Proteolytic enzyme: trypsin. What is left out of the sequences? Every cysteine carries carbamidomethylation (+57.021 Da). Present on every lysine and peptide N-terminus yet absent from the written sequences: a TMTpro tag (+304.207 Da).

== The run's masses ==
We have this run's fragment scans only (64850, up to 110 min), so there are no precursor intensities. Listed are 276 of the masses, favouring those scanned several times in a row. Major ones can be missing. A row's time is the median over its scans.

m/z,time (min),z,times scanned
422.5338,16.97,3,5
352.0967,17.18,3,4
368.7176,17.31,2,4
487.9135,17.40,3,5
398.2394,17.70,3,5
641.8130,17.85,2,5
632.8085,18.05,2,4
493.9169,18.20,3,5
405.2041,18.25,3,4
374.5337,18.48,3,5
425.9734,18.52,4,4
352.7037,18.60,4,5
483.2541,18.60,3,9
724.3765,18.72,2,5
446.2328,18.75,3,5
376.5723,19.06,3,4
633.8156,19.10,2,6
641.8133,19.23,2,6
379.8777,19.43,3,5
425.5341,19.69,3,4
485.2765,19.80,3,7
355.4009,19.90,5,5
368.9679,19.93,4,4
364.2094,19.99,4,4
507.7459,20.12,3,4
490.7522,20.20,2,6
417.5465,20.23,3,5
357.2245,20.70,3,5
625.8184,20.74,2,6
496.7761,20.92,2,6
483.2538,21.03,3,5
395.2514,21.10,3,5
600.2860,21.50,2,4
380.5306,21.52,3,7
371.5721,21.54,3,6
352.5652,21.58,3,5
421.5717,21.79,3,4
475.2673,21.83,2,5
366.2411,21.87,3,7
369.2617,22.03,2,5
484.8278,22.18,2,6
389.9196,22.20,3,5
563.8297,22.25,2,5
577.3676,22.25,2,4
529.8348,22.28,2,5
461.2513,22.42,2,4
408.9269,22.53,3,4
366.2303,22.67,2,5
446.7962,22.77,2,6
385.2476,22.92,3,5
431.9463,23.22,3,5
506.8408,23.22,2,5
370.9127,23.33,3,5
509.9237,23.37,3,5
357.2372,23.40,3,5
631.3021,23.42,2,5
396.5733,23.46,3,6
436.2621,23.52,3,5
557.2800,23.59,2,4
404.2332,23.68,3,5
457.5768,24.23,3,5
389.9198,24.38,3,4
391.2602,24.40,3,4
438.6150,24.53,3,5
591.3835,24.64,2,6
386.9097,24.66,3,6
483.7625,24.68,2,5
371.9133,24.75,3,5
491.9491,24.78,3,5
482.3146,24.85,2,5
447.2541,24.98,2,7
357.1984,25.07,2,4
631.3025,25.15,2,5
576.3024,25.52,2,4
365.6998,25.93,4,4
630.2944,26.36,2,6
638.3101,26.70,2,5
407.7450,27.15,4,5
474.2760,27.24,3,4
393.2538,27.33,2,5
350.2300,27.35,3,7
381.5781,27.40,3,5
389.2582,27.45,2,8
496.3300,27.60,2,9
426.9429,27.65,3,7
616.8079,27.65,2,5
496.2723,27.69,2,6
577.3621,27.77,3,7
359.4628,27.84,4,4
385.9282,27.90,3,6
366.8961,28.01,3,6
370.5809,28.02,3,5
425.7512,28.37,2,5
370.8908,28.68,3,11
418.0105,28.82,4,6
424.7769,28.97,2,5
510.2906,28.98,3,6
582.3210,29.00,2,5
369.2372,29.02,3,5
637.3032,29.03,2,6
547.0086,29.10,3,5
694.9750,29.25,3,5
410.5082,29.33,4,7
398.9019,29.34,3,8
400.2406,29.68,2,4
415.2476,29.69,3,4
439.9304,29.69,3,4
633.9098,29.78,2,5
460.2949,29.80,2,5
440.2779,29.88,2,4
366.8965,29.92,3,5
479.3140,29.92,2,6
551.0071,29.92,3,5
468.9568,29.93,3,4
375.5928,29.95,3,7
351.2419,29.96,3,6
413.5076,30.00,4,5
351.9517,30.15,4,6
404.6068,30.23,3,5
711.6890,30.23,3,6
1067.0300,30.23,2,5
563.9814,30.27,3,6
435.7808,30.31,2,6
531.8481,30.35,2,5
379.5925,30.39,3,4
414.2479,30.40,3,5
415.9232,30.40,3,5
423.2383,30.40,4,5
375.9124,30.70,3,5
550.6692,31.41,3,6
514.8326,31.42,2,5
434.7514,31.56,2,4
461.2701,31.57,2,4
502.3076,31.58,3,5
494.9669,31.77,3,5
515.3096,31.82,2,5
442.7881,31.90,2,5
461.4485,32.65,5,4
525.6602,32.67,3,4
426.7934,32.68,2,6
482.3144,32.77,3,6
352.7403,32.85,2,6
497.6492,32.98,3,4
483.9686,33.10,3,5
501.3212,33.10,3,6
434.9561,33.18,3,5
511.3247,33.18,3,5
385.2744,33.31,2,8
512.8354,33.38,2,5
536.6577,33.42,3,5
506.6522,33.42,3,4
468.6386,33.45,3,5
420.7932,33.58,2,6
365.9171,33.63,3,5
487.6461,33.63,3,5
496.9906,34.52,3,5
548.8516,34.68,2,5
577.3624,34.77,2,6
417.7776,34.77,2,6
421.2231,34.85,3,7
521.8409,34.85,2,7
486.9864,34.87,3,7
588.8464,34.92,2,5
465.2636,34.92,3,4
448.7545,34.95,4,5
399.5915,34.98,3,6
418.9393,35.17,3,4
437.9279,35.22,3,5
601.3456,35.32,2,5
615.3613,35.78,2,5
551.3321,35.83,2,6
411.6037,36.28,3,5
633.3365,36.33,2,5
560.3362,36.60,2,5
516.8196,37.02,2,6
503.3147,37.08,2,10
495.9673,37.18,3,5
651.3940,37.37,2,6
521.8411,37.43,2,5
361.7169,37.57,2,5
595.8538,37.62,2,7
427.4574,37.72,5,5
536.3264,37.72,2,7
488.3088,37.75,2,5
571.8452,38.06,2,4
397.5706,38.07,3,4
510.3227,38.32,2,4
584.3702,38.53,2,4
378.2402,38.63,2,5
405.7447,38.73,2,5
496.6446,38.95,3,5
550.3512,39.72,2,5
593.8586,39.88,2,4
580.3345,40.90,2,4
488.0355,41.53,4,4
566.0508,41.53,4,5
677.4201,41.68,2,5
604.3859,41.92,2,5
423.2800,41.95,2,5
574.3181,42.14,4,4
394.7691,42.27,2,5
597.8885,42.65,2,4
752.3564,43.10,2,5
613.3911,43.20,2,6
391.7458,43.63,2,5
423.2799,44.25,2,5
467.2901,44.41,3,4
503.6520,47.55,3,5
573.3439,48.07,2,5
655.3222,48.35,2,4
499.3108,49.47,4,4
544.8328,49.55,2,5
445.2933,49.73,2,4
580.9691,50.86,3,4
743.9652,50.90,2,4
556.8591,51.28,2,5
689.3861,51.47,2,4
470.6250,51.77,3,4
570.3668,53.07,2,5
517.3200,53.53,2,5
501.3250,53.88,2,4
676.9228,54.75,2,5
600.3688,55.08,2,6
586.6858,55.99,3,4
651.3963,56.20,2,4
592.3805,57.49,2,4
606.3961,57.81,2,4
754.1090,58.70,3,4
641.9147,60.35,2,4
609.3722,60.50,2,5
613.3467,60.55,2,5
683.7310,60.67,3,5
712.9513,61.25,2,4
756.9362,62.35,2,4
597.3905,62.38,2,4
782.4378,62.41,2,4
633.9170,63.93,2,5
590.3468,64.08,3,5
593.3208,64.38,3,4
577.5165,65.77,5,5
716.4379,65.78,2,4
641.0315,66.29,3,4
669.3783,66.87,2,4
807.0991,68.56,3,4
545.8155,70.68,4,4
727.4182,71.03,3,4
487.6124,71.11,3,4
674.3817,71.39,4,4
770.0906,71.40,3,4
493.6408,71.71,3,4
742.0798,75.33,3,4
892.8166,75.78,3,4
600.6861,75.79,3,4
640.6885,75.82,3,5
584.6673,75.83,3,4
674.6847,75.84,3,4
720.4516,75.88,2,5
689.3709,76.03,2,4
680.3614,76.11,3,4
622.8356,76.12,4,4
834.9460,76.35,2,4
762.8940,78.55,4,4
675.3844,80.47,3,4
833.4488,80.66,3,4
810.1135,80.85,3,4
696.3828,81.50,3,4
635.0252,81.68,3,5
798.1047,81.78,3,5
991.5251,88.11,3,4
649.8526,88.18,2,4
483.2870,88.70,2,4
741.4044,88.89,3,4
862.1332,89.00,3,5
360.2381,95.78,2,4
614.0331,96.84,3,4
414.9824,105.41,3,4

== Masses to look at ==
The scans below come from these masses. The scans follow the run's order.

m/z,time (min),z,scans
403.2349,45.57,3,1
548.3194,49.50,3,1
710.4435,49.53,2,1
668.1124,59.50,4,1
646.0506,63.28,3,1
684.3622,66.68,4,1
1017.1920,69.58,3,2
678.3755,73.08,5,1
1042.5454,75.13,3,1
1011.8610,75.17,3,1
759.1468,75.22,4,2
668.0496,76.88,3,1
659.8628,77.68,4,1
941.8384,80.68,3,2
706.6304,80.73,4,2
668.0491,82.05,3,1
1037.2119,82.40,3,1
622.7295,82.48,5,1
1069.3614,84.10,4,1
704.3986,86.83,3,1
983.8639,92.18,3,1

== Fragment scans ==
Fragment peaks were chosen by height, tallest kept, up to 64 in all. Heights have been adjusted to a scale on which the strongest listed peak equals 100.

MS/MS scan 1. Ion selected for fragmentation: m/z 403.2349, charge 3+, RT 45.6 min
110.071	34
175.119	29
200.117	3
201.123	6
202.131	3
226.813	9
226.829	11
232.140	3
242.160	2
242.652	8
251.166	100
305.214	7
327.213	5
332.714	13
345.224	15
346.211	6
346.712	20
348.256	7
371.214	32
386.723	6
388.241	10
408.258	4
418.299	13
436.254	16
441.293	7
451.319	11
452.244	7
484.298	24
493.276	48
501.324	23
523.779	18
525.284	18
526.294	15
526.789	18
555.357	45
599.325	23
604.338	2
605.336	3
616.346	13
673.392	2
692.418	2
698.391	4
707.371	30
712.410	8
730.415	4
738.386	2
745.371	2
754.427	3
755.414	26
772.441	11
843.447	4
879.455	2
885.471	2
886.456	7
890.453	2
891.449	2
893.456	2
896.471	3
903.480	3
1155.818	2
Identified fragments:
175.12: y1
388.24: y3
501.32: y4
251.17: y4^2
616.35: y5
772.44: y7
386.72: y7^2
436.25: b1
493.28: b2
707.37: b4
371.21: y3-NH3
484.30: y4-NH3
242.65: y4-NH3^2
599.33: y5-NH3
698.39: y6-NH3
754.43: y7-H2O
755.41: y7-NH3
408.26: a1
327.21: internal-LGR
305.21: tag ion
Likeliest peptide: MGVDLGRR [confident]

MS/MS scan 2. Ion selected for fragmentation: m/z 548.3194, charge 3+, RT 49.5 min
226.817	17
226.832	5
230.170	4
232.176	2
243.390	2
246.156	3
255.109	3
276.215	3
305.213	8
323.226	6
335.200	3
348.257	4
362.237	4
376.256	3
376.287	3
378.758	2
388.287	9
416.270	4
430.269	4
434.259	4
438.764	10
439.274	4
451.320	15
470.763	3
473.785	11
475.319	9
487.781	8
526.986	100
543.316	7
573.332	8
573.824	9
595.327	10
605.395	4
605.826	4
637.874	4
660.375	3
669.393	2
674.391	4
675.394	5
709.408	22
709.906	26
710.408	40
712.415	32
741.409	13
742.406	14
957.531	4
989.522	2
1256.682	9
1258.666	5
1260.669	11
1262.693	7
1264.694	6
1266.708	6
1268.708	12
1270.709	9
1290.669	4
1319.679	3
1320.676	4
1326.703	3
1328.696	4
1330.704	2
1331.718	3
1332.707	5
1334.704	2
Identified fragments:
451.32: y1
669.39: y3
335.20: y3^2
470.76: y5^2
362.24: b1
475.32: b2
430.27: b5^2
487.78: b6^2
605.40: y3-CH4SO
438.76: y5-CH4SO^2
1264.69: y8-NH3
957.53: b6-NH3
526.99: precursor-CH4SO^3
305.21: tag ion
Likeliest peptide: GLLDRDAM(+15.99)K [probable]

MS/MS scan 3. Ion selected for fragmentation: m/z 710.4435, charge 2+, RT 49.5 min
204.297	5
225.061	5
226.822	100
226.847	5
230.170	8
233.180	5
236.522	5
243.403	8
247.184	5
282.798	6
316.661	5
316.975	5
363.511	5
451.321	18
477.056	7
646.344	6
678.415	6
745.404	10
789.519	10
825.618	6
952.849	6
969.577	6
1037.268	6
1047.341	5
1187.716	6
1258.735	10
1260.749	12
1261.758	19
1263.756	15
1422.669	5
Identified fragments: no ion series assigned
Likeliest peptide: no reliable match

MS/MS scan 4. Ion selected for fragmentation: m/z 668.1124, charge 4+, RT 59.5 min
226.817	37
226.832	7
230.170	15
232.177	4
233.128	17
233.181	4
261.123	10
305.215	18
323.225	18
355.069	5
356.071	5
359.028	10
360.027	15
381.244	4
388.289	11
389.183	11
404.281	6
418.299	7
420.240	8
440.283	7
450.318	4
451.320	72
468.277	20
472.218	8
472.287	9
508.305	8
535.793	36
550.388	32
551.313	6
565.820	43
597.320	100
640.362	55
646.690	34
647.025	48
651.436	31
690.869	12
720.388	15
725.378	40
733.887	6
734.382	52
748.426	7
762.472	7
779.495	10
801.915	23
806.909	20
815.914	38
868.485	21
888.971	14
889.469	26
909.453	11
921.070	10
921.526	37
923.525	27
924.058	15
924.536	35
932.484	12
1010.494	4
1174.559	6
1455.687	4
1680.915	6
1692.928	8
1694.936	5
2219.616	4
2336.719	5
Identified fragments:
451.32: y1
550.39: y2
651.44: y3
779.50: y4
468.28: b1
508.31: b3^2
565.82: b4^2
690.87: b6^2
734.38: b7^2
815.91: b8^2
762.47: y4-NH3
381.24: y4-H2O^2
725.38: b7-H2O^2
806.91: b8-H2O^2
440.28: a1
389.18: internal-PYQ
305.22: tag ion
Likeliest peptide: YDKDYSSYPYQTVK [confident]

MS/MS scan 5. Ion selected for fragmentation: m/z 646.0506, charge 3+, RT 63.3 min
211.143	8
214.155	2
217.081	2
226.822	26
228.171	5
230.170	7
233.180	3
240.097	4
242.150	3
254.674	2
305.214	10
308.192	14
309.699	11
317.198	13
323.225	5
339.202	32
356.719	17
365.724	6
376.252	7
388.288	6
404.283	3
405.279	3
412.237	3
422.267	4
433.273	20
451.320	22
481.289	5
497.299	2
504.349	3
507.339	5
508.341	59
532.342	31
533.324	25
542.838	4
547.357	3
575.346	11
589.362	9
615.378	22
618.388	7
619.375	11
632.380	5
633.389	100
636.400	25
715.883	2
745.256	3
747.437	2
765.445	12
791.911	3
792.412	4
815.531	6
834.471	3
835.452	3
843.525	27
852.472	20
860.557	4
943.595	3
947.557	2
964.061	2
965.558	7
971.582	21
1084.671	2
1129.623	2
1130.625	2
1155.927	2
Identified fragments:
451.32: y1
508.34: y2
254.67: y2^2
636.40: y3
765.45: y4
852.47: y5
965.56: y6
433.27: b1
532.34: b2
633.39: b3
843.53: b5
971.58: b6
1084.67: b7
618.39: y3-H2O
619.38: y3-NH3
747.44: y4-H2O
834.47: y5-H2O
835.45: y5-NH3
947.56: y6-H2O
615.38: b3-H2O
405.28: a1
504.35: a2
815.53: a5
943.60: a6
211.14: internal-PL
214.16: internal-LQ-CO
217.08: internal-SE
242.15: internal-LQ
339.20: internal-PLQ
305.21: tag ion
Likeliest peptide: QVTPLQLSEQGK [confident]

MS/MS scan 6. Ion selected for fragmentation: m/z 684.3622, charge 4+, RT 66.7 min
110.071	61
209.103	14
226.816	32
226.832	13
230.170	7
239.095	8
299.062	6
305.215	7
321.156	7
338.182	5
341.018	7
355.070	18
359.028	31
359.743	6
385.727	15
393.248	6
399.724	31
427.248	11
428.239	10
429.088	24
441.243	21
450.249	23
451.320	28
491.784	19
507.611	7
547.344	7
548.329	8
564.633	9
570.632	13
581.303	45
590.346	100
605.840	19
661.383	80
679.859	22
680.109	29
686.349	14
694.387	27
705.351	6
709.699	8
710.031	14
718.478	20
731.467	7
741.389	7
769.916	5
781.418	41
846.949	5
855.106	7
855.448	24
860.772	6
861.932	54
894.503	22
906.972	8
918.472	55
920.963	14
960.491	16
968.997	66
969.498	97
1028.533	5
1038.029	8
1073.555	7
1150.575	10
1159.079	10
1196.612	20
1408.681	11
Identified fragments:
338.18: y2
581.30: y5
694.39: y6
781.42: y7
894.50: y8
1196.61: y11
1408.68: y13
861.93: y16^2
918.47: y17^2
969.00: y18^2
1159.08: y22^2
590.35: b3
661.38: b4
399.72: b5^2
450.25: b6^2
769.92: b12^2
855.45: b14^2
570.63: b14^3
920.96: b15^2
321.16: y2-NH3
960.49: y18-NH3^2
441.24: b6-H2O^2
679.86: precursor-H2O^4
680.11: precursor-NH3^4
209.10: internal-AH
110.07: immonium H
305.22: tag ion
969.50: y18^2 isotope
Likeliest peptide: IGDAHTIGTRPDNGMLSLGVSYR [confident]

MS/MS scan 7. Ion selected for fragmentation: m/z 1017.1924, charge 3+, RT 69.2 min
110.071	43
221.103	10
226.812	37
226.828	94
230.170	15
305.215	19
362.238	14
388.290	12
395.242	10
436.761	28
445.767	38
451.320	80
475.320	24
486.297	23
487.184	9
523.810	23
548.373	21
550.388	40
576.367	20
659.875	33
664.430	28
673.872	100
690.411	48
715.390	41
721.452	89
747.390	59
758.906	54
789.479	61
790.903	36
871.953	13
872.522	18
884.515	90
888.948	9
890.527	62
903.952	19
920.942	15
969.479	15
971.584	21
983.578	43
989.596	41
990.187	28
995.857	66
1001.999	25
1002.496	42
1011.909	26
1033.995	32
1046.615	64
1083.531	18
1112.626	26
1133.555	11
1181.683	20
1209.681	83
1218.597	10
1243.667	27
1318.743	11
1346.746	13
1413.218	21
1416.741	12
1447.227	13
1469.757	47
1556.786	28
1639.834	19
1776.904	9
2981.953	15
Identified fragments:
451.32: y1
550.39: y2
664.43: y3
721.45: y4
884.52: y5
983.58: y6
1112.63: y7
1243.67: y8
1469.76: y10
1556.79: y11
920.94: y13^2
362.24: b1
475.32: b2
576.37: b3
690.41: b4
789.48: b5
890.53: b6
989.60: b7
1046.62: b8
1209.68: b9
1346.75: b10
673.87: b10^2
747.39: b11^2
790.90: b12^2
903.95: b14^2
969.48: b15^2
1034.00: b16^2
1083.53: b17^2
1639.83: y12-CH4SO
888.95: y13-CH4SO^2
872.52: b6-H2O
971.58: b7-H2O
548.37: a3
1181.68: a9
1318.74: a10
995.86: precursor-CH4SO^3
487.18: internal-PEME
110.07: immonium H
305.22: tag ion
Likeliest peptide: GLTNVTVGYHM(+15.99)SPEMEVYGNVK [confident]

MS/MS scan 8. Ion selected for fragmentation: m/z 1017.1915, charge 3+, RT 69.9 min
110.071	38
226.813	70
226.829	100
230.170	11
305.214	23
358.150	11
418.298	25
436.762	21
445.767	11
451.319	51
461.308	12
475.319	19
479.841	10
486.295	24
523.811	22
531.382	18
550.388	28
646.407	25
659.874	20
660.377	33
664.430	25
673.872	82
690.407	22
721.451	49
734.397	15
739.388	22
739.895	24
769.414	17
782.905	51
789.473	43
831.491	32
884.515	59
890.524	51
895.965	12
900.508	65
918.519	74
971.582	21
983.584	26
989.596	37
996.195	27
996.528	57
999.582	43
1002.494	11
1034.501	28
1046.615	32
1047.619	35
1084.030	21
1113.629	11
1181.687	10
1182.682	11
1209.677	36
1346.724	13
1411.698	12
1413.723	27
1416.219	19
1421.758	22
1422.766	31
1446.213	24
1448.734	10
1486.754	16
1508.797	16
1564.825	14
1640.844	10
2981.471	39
Same precursor as scan 7. A modification may sit on another residue here, which would move the fragments between the two sites. Recurring here: that scan's b10, b10^2, y1, y2, y3, y4, y5 and y6.
Identified fragments:
451.32: y1
550.39: y2
664.43: y3
721.45: y4
884.52: y5
983.58: y6
475.32: b2
690.41: b4
789.47: b5
890.52: b6
989.60: b7
1046.62: b8
1209.68: b9
1346.72: b10
673.87: b10^2
739.39: b11^2
1564.83: b12
782.91: b12^2
895.97: b14^2
1421.76: y10-CH4SO
1508.80: y11-CH4SO
971.58: b7-H2O
1181.69: a9
358.15: internal-GYH
110.07: immonium H
305.21: tag ion
739.90: b11^2 isotope
1047.62: b8 isotope
1182.68: a9 isotope
1422.77: y10-CH4SO isotope
Likeliest peptide: GLTNVTVGYHMSPEM(+15.99)EVYGNVK [confident]

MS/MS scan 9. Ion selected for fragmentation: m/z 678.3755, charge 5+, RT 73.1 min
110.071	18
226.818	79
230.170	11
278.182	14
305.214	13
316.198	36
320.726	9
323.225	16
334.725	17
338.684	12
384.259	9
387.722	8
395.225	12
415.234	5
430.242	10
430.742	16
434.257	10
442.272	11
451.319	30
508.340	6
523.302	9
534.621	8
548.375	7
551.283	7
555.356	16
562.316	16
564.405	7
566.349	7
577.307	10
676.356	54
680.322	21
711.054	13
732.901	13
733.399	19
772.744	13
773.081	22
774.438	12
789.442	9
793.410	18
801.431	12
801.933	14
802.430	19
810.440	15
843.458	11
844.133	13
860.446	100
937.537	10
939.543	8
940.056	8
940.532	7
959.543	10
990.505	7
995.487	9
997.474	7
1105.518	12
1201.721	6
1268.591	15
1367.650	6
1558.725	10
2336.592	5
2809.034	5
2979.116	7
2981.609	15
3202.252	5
Identified fragments:
451.32: y1
566.35: y2
774.44: y4
387.72: y4^2
772.74: y14^3
810.44: y15^3
843.46: y16^3
434.26: b1
562.32: b2
676.36: b3
789.44: b4
959.54: b6
110.07: immonium H
305.21: tag ion
773.08: y14^3 isotope
Likeliest peptide: EQNIAVLWVTHDKDEINHADK [confident]
Likely interfering peptide: HLIVYDEGNLFSAPR (3+), giving y4 430.24, b2 555.36, y5 577.31, y9 990.51, y10 1105.52, y11 1268.59, y12 1367.65

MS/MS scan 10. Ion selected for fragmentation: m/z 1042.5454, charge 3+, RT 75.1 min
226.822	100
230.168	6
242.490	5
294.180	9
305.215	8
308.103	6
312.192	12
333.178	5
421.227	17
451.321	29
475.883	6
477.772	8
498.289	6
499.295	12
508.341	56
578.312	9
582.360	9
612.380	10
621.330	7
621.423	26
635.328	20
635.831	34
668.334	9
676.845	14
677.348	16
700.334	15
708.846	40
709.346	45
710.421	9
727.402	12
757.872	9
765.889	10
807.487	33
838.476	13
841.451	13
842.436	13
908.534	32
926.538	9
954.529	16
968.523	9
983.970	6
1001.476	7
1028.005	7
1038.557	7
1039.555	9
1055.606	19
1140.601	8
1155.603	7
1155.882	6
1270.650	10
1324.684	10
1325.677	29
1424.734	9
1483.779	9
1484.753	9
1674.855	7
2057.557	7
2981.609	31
Identified fragments:
451.32: y1
508.34: y2
621.42: y3
807.49: y5
908.53: y6
1055.61: y7
1483.78: y12
499.30: b2
612.38: b3
727.40: b4
841.45: b5
421.23: b5^2
954.53: b6
477.77: b6^2
1155.60: b8
578.31: b8^2
635.33: b9^2
708.85: b10^2
700.33: b10-NH3^2
926.54: a6
305.22: tag ion
709.35: b10^2 isotope
Likeliest peptide: GHLDNISNNM(+15.99)LLGADNAFTGEIGK [confident]

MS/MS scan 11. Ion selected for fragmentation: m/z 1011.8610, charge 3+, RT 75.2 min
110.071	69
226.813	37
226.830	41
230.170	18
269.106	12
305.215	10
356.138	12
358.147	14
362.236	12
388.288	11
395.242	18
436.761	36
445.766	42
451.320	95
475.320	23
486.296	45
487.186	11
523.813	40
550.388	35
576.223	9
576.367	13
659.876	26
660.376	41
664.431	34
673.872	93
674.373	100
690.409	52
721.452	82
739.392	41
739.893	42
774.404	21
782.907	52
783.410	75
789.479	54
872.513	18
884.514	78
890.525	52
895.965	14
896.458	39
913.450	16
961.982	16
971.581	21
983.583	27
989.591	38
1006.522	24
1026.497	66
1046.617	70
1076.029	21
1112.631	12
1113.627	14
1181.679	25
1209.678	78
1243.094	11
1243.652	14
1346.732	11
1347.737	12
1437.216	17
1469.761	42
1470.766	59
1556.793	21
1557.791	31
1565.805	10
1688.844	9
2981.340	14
Compared with scan 8, the neutral mass is about 15.99 Da lighter. The peaks in common include scan 8's b11^2, b12^2, y1, y2, y3, y4, y5 and y6.
Identified fragments:
451.32: y1
550.39: y2
664.43: y3
721.45: y4
884.51: y5
983.58: y6
1112.63: y7
1469.76: y10
1556.79: y11
362.24: b1
475.32: b2
576.37: b3
690.41: b4
789.48: b5
890.53: b6
989.59: b7
1046.62: b8
1209.68: b9
1346.73: b10
673.87: b10^2
739.39: b11^2
782.91: b12^2
872.51: b6-H2O
971.58: b7-H2O
1181.68: a9
269.11: internal-HM
356.14: internal-HMS
487.19: internal-PEME
110.07: immonium H
305.22: tag ion
674.37: b10^2 isotope
739.89: b11^2 isotope
783.41: b12^2 isotope
1113.63: y7 isotope
1347.74: b10 isotope
1470.77: y10 isotope
1557.79: y11 isotope
Likeliest peptide: GLTNVTVGYHMSPEMEVYGNVK [confident]

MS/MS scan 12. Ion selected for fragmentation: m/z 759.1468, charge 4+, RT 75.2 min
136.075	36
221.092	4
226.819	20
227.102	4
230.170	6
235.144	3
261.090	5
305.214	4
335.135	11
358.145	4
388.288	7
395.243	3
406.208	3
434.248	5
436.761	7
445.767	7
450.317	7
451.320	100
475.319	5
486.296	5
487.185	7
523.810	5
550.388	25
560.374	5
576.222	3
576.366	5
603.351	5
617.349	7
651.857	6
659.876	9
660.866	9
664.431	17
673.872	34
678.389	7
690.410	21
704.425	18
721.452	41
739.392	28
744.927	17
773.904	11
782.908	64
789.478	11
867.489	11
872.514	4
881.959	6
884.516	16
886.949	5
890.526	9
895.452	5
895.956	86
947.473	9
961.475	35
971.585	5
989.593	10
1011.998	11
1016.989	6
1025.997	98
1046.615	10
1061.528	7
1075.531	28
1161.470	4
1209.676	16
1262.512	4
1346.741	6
Same neutral mass as scan 11, in a different charge state and at about the same time. Recurring here: scan 11's b10^2, b11^2, b12^2, y1, y2, y3, y4 and y5.
Identified fragments:
451.32: y1
550.39: y2
664.43: y3
721.45: y4
884.52: y5
475.32: b2
576.37: b3
690.41: b4
789.48: b5
890.53: b6
989.59: b7
1046.62: b8
1209.68: b9
1346.74: b10
673.87: b10^2
739.39: b11^2
782.91: b12^2
895.96: b14^2
961.48: b15^2
1026.00: b16^2
1075.53: b17^2
704.43: y4-NH3
867.49: y5-NH3
434.25: y5-NH3^2
872.51: b6-H2O
971.59: b7-H2O
773.90: b12-H2O^2
886.95: b14-H2O^2
1016.99: b16-H2O^2
221.09: internal-GY
227.10: internal-PE
261.09: internal-EM
335.14: internal-YGN
358.15: internal-PEM
487.19: internal-PEME
136.08: immonium Y
305.21: tag ion
Likeliest peptide: GLTNVTVGYHMSPEMEVYGNVK [confident]

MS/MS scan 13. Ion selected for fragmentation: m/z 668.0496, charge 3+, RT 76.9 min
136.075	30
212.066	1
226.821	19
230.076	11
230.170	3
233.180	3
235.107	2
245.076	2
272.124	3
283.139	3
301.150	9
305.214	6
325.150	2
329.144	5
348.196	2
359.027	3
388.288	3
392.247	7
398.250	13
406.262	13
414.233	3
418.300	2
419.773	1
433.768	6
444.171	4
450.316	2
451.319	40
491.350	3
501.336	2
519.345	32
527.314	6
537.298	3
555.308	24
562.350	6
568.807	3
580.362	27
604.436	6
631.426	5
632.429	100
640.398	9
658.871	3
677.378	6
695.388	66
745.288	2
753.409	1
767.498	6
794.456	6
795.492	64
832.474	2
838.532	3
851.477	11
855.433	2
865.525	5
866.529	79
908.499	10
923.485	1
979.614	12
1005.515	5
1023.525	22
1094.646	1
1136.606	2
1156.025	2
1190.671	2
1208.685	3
Identified fragments:
451.32: y1
580.36: y2
695.39: y3
348.20: y3^2
794.46: y4
851.48: y5
908.50: y6
1023.53: y7
1136.61: y8
568.81: y8^2
406.26: b1
519.35: b2
632.43: b3
795.49: b4
866.53: b5
979.61: b6
1094.65: b7
1208.69: b9
562.35: y2-H2O
677.38: y3-H2O
1005.52: y7-H2O
501.34: b2-H2O
1190.67: b9-H2O
491.35: a2
604.44: a3
767.50: a4
838.53: a5
230.08: internal-N(+0.98)GG
235.11: internal-YA
245.08: internal-DE
272.12: internal-GVD
329.14: internal-N(+0.98)GGV
136.08: immonium Y
305.21: tag ion
Likeliest peptide: TLLYAIN(+0.98)GGVDEK [confident]

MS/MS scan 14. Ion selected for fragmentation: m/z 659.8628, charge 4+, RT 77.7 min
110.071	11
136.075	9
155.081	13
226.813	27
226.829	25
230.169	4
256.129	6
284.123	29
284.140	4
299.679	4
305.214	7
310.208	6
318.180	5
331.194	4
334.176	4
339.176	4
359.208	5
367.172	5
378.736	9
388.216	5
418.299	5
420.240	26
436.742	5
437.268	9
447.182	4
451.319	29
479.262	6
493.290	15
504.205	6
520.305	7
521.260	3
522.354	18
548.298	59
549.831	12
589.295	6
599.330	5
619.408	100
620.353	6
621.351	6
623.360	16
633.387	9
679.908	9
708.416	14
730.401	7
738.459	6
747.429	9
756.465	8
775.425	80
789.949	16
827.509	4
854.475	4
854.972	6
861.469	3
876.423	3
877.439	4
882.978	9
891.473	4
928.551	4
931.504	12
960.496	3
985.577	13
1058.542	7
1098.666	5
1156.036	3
Identified fragments:
451.32: y1
522.35: y2
619.41: y3
310.21: y3^2
756.47: y4
378.74: y4^2
827.51: y5
928.55: y6
985.58: y7
493.29: y7^2
1098.67: y8
549.83: y8^2
623.36: y9^2
679.91: y10^2
708.42: y11^2
789.95: y12^2
854.48: y13^2
882.98: y14^2
931.50: y15^2
420.24: b1
548.30: b2
775.43: b4
1058.54: b7
738.46: y4-H2O
520.31: a2
633.39: a3
747.43: a4
155.08: internal-PG
284.12: internal-PGE
318.18: internal-GLF
334.18: internal-YGL
367.17: internal-GTAH
504.21: internal-PGEYG
110.07: immonium H
136.08: immonium Y
305.21: tag ion
854.97: y13^2 isotope
Likeliest peptide: DQLNPGEYGLFLGTAHPAK [confident]

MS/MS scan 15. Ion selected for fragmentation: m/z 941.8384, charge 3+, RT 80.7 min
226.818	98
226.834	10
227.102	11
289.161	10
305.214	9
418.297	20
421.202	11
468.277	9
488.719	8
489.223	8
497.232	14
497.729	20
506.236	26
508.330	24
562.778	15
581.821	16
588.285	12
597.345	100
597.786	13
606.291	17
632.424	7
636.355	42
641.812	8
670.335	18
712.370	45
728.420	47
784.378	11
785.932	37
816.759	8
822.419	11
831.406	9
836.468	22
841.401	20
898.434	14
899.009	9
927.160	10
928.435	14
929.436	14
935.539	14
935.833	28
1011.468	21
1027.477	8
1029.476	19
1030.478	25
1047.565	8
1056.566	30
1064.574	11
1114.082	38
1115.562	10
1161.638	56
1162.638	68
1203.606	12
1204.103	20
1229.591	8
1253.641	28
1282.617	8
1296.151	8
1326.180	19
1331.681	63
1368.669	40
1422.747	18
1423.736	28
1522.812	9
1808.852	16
Identified fragments:
597.35: y5
712.37: y6
898.43: y8
1027.48: y9
1253.64: y11
1368.67: y12
1808.85: y16
1203.61: y21^2
418.30: b1
632.42: b3
508.33: b6^2
728.42: b10^2
785.93: b11^2
899.01: b13^2
1056.57: b16^2
1114.08: b17^2
1047.57: b16-H2O^2
935.83: precursor-H2O^3
305.21: tag ion
1204.10: y21^2 isotope
Likeliest peptide: LTIQVRPPMDDLLEADDHTIAR [probable]
Likely interfering peptide: YSDNGSTLSAVNFPEVSLPLHGGR (3+), giving y3 289.16, y6 636.36, b3 670.34, b4 784.38, y8 836.47, b5 841.40, b6 928.44, y9 935.54, b7 1029.48, y10 1064.57, y11 1161.64, b9 1229.59, y13 1422.75

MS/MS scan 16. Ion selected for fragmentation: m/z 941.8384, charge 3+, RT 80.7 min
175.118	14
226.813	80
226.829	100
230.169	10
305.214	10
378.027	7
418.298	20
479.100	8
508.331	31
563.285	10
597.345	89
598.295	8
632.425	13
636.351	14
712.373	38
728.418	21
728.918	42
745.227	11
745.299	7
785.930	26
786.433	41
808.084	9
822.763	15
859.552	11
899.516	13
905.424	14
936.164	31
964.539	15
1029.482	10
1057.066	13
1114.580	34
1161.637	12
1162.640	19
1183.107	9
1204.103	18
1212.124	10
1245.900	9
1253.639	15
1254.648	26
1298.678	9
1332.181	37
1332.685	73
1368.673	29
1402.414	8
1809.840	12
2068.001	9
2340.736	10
The same precursor as scan 15 and at about the same time. Recurring here: that scan's b3, b6^2, b10^2, b11^2, y5, y6, y11 and y12.
Identified fragments:
175.12: y1
597.35: y5
712.37: y6
1253.64: y11
1368.67: y12
418.30: b1
632.43: b3
859.55: b5
508.33: b6^2
728.42: b10^2
785.93: b11^2
936.16: precursor-NH3^3
305.21: tag ion
786.43: b11^2 isotope
Likeliest peptide: LTIQVRPPMDDLLEADDHTIAR [probable]

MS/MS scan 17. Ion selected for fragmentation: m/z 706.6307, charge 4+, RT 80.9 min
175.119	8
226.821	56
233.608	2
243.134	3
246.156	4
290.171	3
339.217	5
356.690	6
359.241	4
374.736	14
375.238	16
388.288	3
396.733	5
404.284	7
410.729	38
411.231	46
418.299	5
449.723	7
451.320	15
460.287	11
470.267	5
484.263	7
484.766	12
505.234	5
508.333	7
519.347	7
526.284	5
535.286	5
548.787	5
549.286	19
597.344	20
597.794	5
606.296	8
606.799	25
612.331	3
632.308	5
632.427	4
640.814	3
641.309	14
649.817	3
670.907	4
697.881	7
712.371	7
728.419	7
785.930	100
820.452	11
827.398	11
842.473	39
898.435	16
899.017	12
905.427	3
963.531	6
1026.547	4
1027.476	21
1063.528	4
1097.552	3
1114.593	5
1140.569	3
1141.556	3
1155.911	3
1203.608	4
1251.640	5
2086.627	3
Same neutral mass as scan 15, at another charge and at about the same time. The peaks in common include that scan's b10^2, b11^2, b13^2, y5, y6, y8, y9 and y21^2.
Identified fragments:
175.12: y1
246.16: y2
359.24: y3
460.29: y4
597.34: y5
712.37: y6
356.69: y6^2
827.40: y7
898.44: y8
449.72: y8^2
1027.48: y9
1140.57: y10
1203.61: y21^2
418.30: b1
519.35: b2
632.43: b3
508.33: b6^2
670.91: b9^2
728.42: b10^2
785.93: b11^2
842.47: b12^2
899.02: b13^2
963.53: b14^2
290.17: y5-H2O^2
505.23: y9-H2O^2
243.13: internal-LE
Likeliest peptide: LTIQVRPPMDDLLEADDHTIAR [confident]

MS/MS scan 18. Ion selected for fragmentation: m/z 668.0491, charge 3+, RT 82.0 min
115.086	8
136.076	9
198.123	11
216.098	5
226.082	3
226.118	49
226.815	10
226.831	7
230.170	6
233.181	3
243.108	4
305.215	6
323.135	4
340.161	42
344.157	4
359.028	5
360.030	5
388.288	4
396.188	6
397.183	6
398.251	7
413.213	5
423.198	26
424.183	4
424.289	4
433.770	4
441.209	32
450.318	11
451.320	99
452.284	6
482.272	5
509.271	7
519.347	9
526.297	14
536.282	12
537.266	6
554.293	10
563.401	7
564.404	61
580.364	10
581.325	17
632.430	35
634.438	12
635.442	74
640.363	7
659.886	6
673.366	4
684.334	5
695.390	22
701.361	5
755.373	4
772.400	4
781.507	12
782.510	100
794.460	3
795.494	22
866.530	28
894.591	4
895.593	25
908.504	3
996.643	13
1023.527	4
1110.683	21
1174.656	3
The same precursor as scan 13, but 5 min later. The peaks in common include that scan's b4, b5, y1, y2, y3, y4, y6 and y7.
Identified fragments:
451.32: y1
580.36: y2
695.39: y3
794.46: y4
908.50: y6
1023.53: y7
519.35: b2
632.43: b3
795.49: b4
866.53: b5
136.08: immonium Y
305.22: tag ion
Likeliest peptide: TLLYAIN(+0.98)GGVDEK [confident]

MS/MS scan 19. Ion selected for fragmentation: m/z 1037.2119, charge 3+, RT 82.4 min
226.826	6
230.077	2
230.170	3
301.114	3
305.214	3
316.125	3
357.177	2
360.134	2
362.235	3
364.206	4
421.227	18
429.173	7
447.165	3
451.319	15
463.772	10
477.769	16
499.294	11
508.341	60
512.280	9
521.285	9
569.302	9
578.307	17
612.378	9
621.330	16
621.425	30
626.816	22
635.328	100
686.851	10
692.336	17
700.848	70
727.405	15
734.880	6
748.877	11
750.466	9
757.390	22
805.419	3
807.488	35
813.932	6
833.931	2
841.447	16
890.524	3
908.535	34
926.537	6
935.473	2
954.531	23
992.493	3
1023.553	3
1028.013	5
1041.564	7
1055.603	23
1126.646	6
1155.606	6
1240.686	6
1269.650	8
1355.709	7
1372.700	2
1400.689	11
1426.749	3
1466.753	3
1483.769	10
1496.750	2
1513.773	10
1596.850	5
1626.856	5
Relative to scan 10, this peptide measures about 16.00 Da lighter. Shared peaks include scan 10's b9^2, y1, y2, y3, y5, y6, y7 and y12. Moved by the same mass, divided by the ion's charge: that scan's b10^2 to 700.85.
Identified fragments:
451.32: y1
508.34: y2
621.43: y3
750.47: y4
807.49: y5
908.54: y6
1055.60: y7
1126.65: y8
1240.69: y9
1355.71: y10
1426.75: y11
1483.77: y12
1596.85: y13
362.24: b1
499.29: b2
612.38: b3
727.41: b4
364.21: b4^2
841.45: b5
421.23: b5^2
954.53: b6
477.77: b6^2
1041.56: b7
521.29: b7^2
1155.61: b8
578.31: b8^2
1269.65: b9
635.33: b9^2
1400.69: b10
700.85: b10^2
1513.77: b11
757.39: b11^2
1626.86: b12
813.93: b12^2
935.47: b15^2
992.49: b16^2
1028.01: b17^2
890.52: y6-H2O
1466.75: y12-NH3
1023.55: b7-H2O
512.28: b7-H2O^2
569.30: b8-H2O^2
626.82: b9-NH3^2
692.34: b10-NH3^2
1496.75: b11-NH3
748.88: b11-NH3^2
805.42: b12-NH3^2
833.93: b13-NH3^2
926.54: a6
1372.70: a10
230.08: internal-DN
301.11: internal-ADN
316.13: internal-SNN
357.18: internal-LGAD
360.13: internal-NNM
447.17: internal-SNNM
305.21: tag ion
Likeliest peptide: GHLDNISNNMLLGADNAFTGEIGK [confident]

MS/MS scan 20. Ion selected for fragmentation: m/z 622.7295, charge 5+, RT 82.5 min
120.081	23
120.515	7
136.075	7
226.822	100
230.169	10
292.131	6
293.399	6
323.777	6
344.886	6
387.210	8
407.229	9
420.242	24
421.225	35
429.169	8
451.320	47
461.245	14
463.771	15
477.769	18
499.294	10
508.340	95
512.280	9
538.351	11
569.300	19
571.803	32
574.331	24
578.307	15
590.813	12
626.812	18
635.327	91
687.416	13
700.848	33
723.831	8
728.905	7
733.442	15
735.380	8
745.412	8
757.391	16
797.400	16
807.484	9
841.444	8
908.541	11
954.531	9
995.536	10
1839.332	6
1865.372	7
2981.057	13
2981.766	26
The same neutral mass as scan 19, at another charge and at about the same time. Shared peaks include scan 19's b8^2, b9^2, b10^2, b11^2, y1, y2, y5 and y6.
Identified fragments:
451.32: y1
508.34: y2
807.48: y5
908.54: y6
499.29: b2
841.44: b5
421.23: b5^2
954.53: b6
477.77: b6^2
578.31: b8^2
635.33: b9^2
700.85: b10^2
757.39: b11^2
733.44: y4-NH3
512.28: b7-H2O^2
569.30: b8-H2O^2
626.81: b9-NH3^2
120.08: immonium F
Likeliest peptide: GHLDNISNNMLLGADNAFTGEIGK [probable]

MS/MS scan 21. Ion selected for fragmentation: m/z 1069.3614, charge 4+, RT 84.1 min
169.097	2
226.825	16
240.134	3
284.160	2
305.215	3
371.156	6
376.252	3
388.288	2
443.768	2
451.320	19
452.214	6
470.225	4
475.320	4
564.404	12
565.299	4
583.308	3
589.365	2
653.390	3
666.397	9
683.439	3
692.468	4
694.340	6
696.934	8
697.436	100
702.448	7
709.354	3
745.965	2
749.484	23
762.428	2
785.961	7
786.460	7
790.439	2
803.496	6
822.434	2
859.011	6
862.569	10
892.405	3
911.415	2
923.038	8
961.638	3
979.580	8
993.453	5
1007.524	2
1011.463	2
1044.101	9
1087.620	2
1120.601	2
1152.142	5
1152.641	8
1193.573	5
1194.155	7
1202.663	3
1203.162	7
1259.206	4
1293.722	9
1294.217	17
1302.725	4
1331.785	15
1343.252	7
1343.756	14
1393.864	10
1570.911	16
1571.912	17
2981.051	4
Identified fragments:
451.32: y1
564.40: y2
692.47: y3
749.48: y4
862.57: y5
961.64: y6
1331.79: y10
666.40: y10^2
1570.91: y13
785.96: y13^2
376.25: b1
475.32: b2
589.37: b4
702.45: b5
803.50: b6
1393.86: b9
697.44: b9^2
745.97: b10^2
859.01: b12^2
923.04: b13^2
979.58: b14^2
1044.10: b15^2
1087.62: b16^2
1152.14: b17^2
1202.66: b18^2
1259.21: b19^2
1302.73: b20^2
1194.16: b18-NH3^2
1293.72: b20-H2O^2
1294.22: b20-NH3^2
1343.25: b21-H2O^2
169.10: internal-PA
240.13: internal-PAA
284.16: internal-SVP
371.16: internal-PSAD
452.21: internal-PPEQ
470.23: internal-PSADV
565.30: internal-PPEQI
583.31: internal-PSADVL
694.34: internal-PPEQIE
305.22: tag ion
786.46: y13^2 isotope
1152.64: b17^2 isotope
1203.16: b18^2 isotope
1343.76: b21-H2O^2 isotope
1571.91: y13 isotope
Likeliest peptide: AVGGLTTGKPPEQIESETLSVPAAPSADVLGQLK selected as M+1 [confident]

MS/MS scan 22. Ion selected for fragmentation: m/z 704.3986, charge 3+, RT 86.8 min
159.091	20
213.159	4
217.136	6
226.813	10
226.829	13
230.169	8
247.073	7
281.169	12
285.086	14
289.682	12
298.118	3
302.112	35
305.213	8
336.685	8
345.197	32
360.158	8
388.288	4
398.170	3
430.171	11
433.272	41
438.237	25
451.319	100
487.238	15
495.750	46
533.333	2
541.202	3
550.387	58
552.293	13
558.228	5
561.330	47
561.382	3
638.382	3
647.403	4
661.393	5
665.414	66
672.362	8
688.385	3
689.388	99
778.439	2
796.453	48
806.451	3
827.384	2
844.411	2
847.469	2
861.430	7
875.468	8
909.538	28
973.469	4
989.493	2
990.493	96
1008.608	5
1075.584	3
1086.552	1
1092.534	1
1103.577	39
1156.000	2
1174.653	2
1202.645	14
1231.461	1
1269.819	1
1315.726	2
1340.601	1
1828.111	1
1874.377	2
Identified fragments:
451.32: y1
550.39: y2
665.41: y3
796.45: y4
909.54: y5
1008.61: y6
433.27: b1
561.33: b2
689.39: b3
875.47: b4
990.49: b5
1103.58: b6
1202.65: b7
1315.73: b8
647.40: y3-H2O
778.44: y4-H2O
672.36: b3-NH3
973.47: b5-NH3
1086.55: b6-NH3
533.33: a2
661.39: a3
847.47: a4
1075.58: a6
1174.65: a7
213.16: internal-LV
247.07: internal-MD
302.11: internal-WD
360.16: internal-LMD
430.17: internal-QWD
558.23: internal-QQWD
159.09: immonium W
305.21: tag ion
Likeliest peptide: QQQWDLVLMDVK [confident]

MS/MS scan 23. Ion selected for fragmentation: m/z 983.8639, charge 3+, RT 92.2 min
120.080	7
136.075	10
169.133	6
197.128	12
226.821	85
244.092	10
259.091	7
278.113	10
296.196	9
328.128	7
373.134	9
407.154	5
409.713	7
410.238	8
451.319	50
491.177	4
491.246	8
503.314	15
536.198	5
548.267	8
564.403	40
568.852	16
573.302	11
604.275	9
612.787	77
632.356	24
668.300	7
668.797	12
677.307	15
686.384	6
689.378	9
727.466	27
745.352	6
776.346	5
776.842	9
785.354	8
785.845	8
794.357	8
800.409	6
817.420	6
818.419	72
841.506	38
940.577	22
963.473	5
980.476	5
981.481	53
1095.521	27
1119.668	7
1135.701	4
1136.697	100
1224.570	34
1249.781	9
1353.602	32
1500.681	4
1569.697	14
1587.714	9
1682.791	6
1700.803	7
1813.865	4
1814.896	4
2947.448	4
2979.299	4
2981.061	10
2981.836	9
Identified fragments:
451.32: y1
564.40: y2
727.47: y3
841.51: y4
940.58: y5
1136.70: y7
568.85: y7^2
1249.78: y8
503.31: b2
632.36: b3
689.38: b4
818.42: b5
981.48: b6
1095.52: b7
1224.57: b8
1353.60: b9
1500.68: b10
1587.71: b11
1700.80: b12
1813.87: b13
1119.67: y7-NH3
800.41: b5-H2O
963.47: b6-H2O
1569.70: b11-H2O
1682.79: b12-H2O
169.13: internal-PV-CO
197.13: internal-PV
244.09: internal-NE
259.09: internal-EE
278.11: internal-YN
296.20: internal-PVV
373.13: internal-NEE
407.15: internal-EYN
410.24: internal-PVVN
536.20: internal-EYNE
573.30: internal-PVVNY
686.38: internal-PVVNYL
120.08: immonium F
136.08: immonium Y
Likeliest peptide: PTEGEYNEEFSLLPVVNYLK [confident]

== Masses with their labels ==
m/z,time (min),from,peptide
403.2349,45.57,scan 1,MGVDLGRR
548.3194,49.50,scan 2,GLLDRDAM(+15.99)K
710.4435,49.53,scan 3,unknown
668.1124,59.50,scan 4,YDKDYSSYPYQTVK
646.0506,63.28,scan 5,QVTPLQLSEQGK
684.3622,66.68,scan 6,IGDAHTIGTRPDNGMLSLGVSYR
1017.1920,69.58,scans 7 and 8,GLTNVTVGYHM(+15.99)SPEMEVYGNVK
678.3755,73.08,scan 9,EQNIAVLWVTHDKDEINHADK
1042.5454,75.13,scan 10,GHLDNISNNM(+15.99)LLGADNAFTGEIGK
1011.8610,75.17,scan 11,GLTNVTVGYHMSPEMEVYGNVK
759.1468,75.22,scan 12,GLTNVTVGYHMSPEMEVYGNVK
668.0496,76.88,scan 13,TLLYAIN(+0.98)GGVDEK
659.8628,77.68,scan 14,DQLNPGEYGLFLGTAHPAK
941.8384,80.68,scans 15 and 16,LTIQVRPPMDDLLEADDHTIAR
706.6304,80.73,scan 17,LTIQVRPPMDDLLEADDHTIAR
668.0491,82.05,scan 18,TLLYAIN(+0.98)GGVDEK
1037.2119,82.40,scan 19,GHLDNISNNMLLGADNAFTGEIGK
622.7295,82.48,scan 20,GHLDNISNNMLLGADNAFTGEIGK
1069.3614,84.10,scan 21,AVGGLTTGKPPEQIESETLSVPAAPSADVLGQLK selected as M+1
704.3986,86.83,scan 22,QQQWDLVLMDVK
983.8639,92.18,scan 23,PTEGEYNEEFSLLPVVNYLK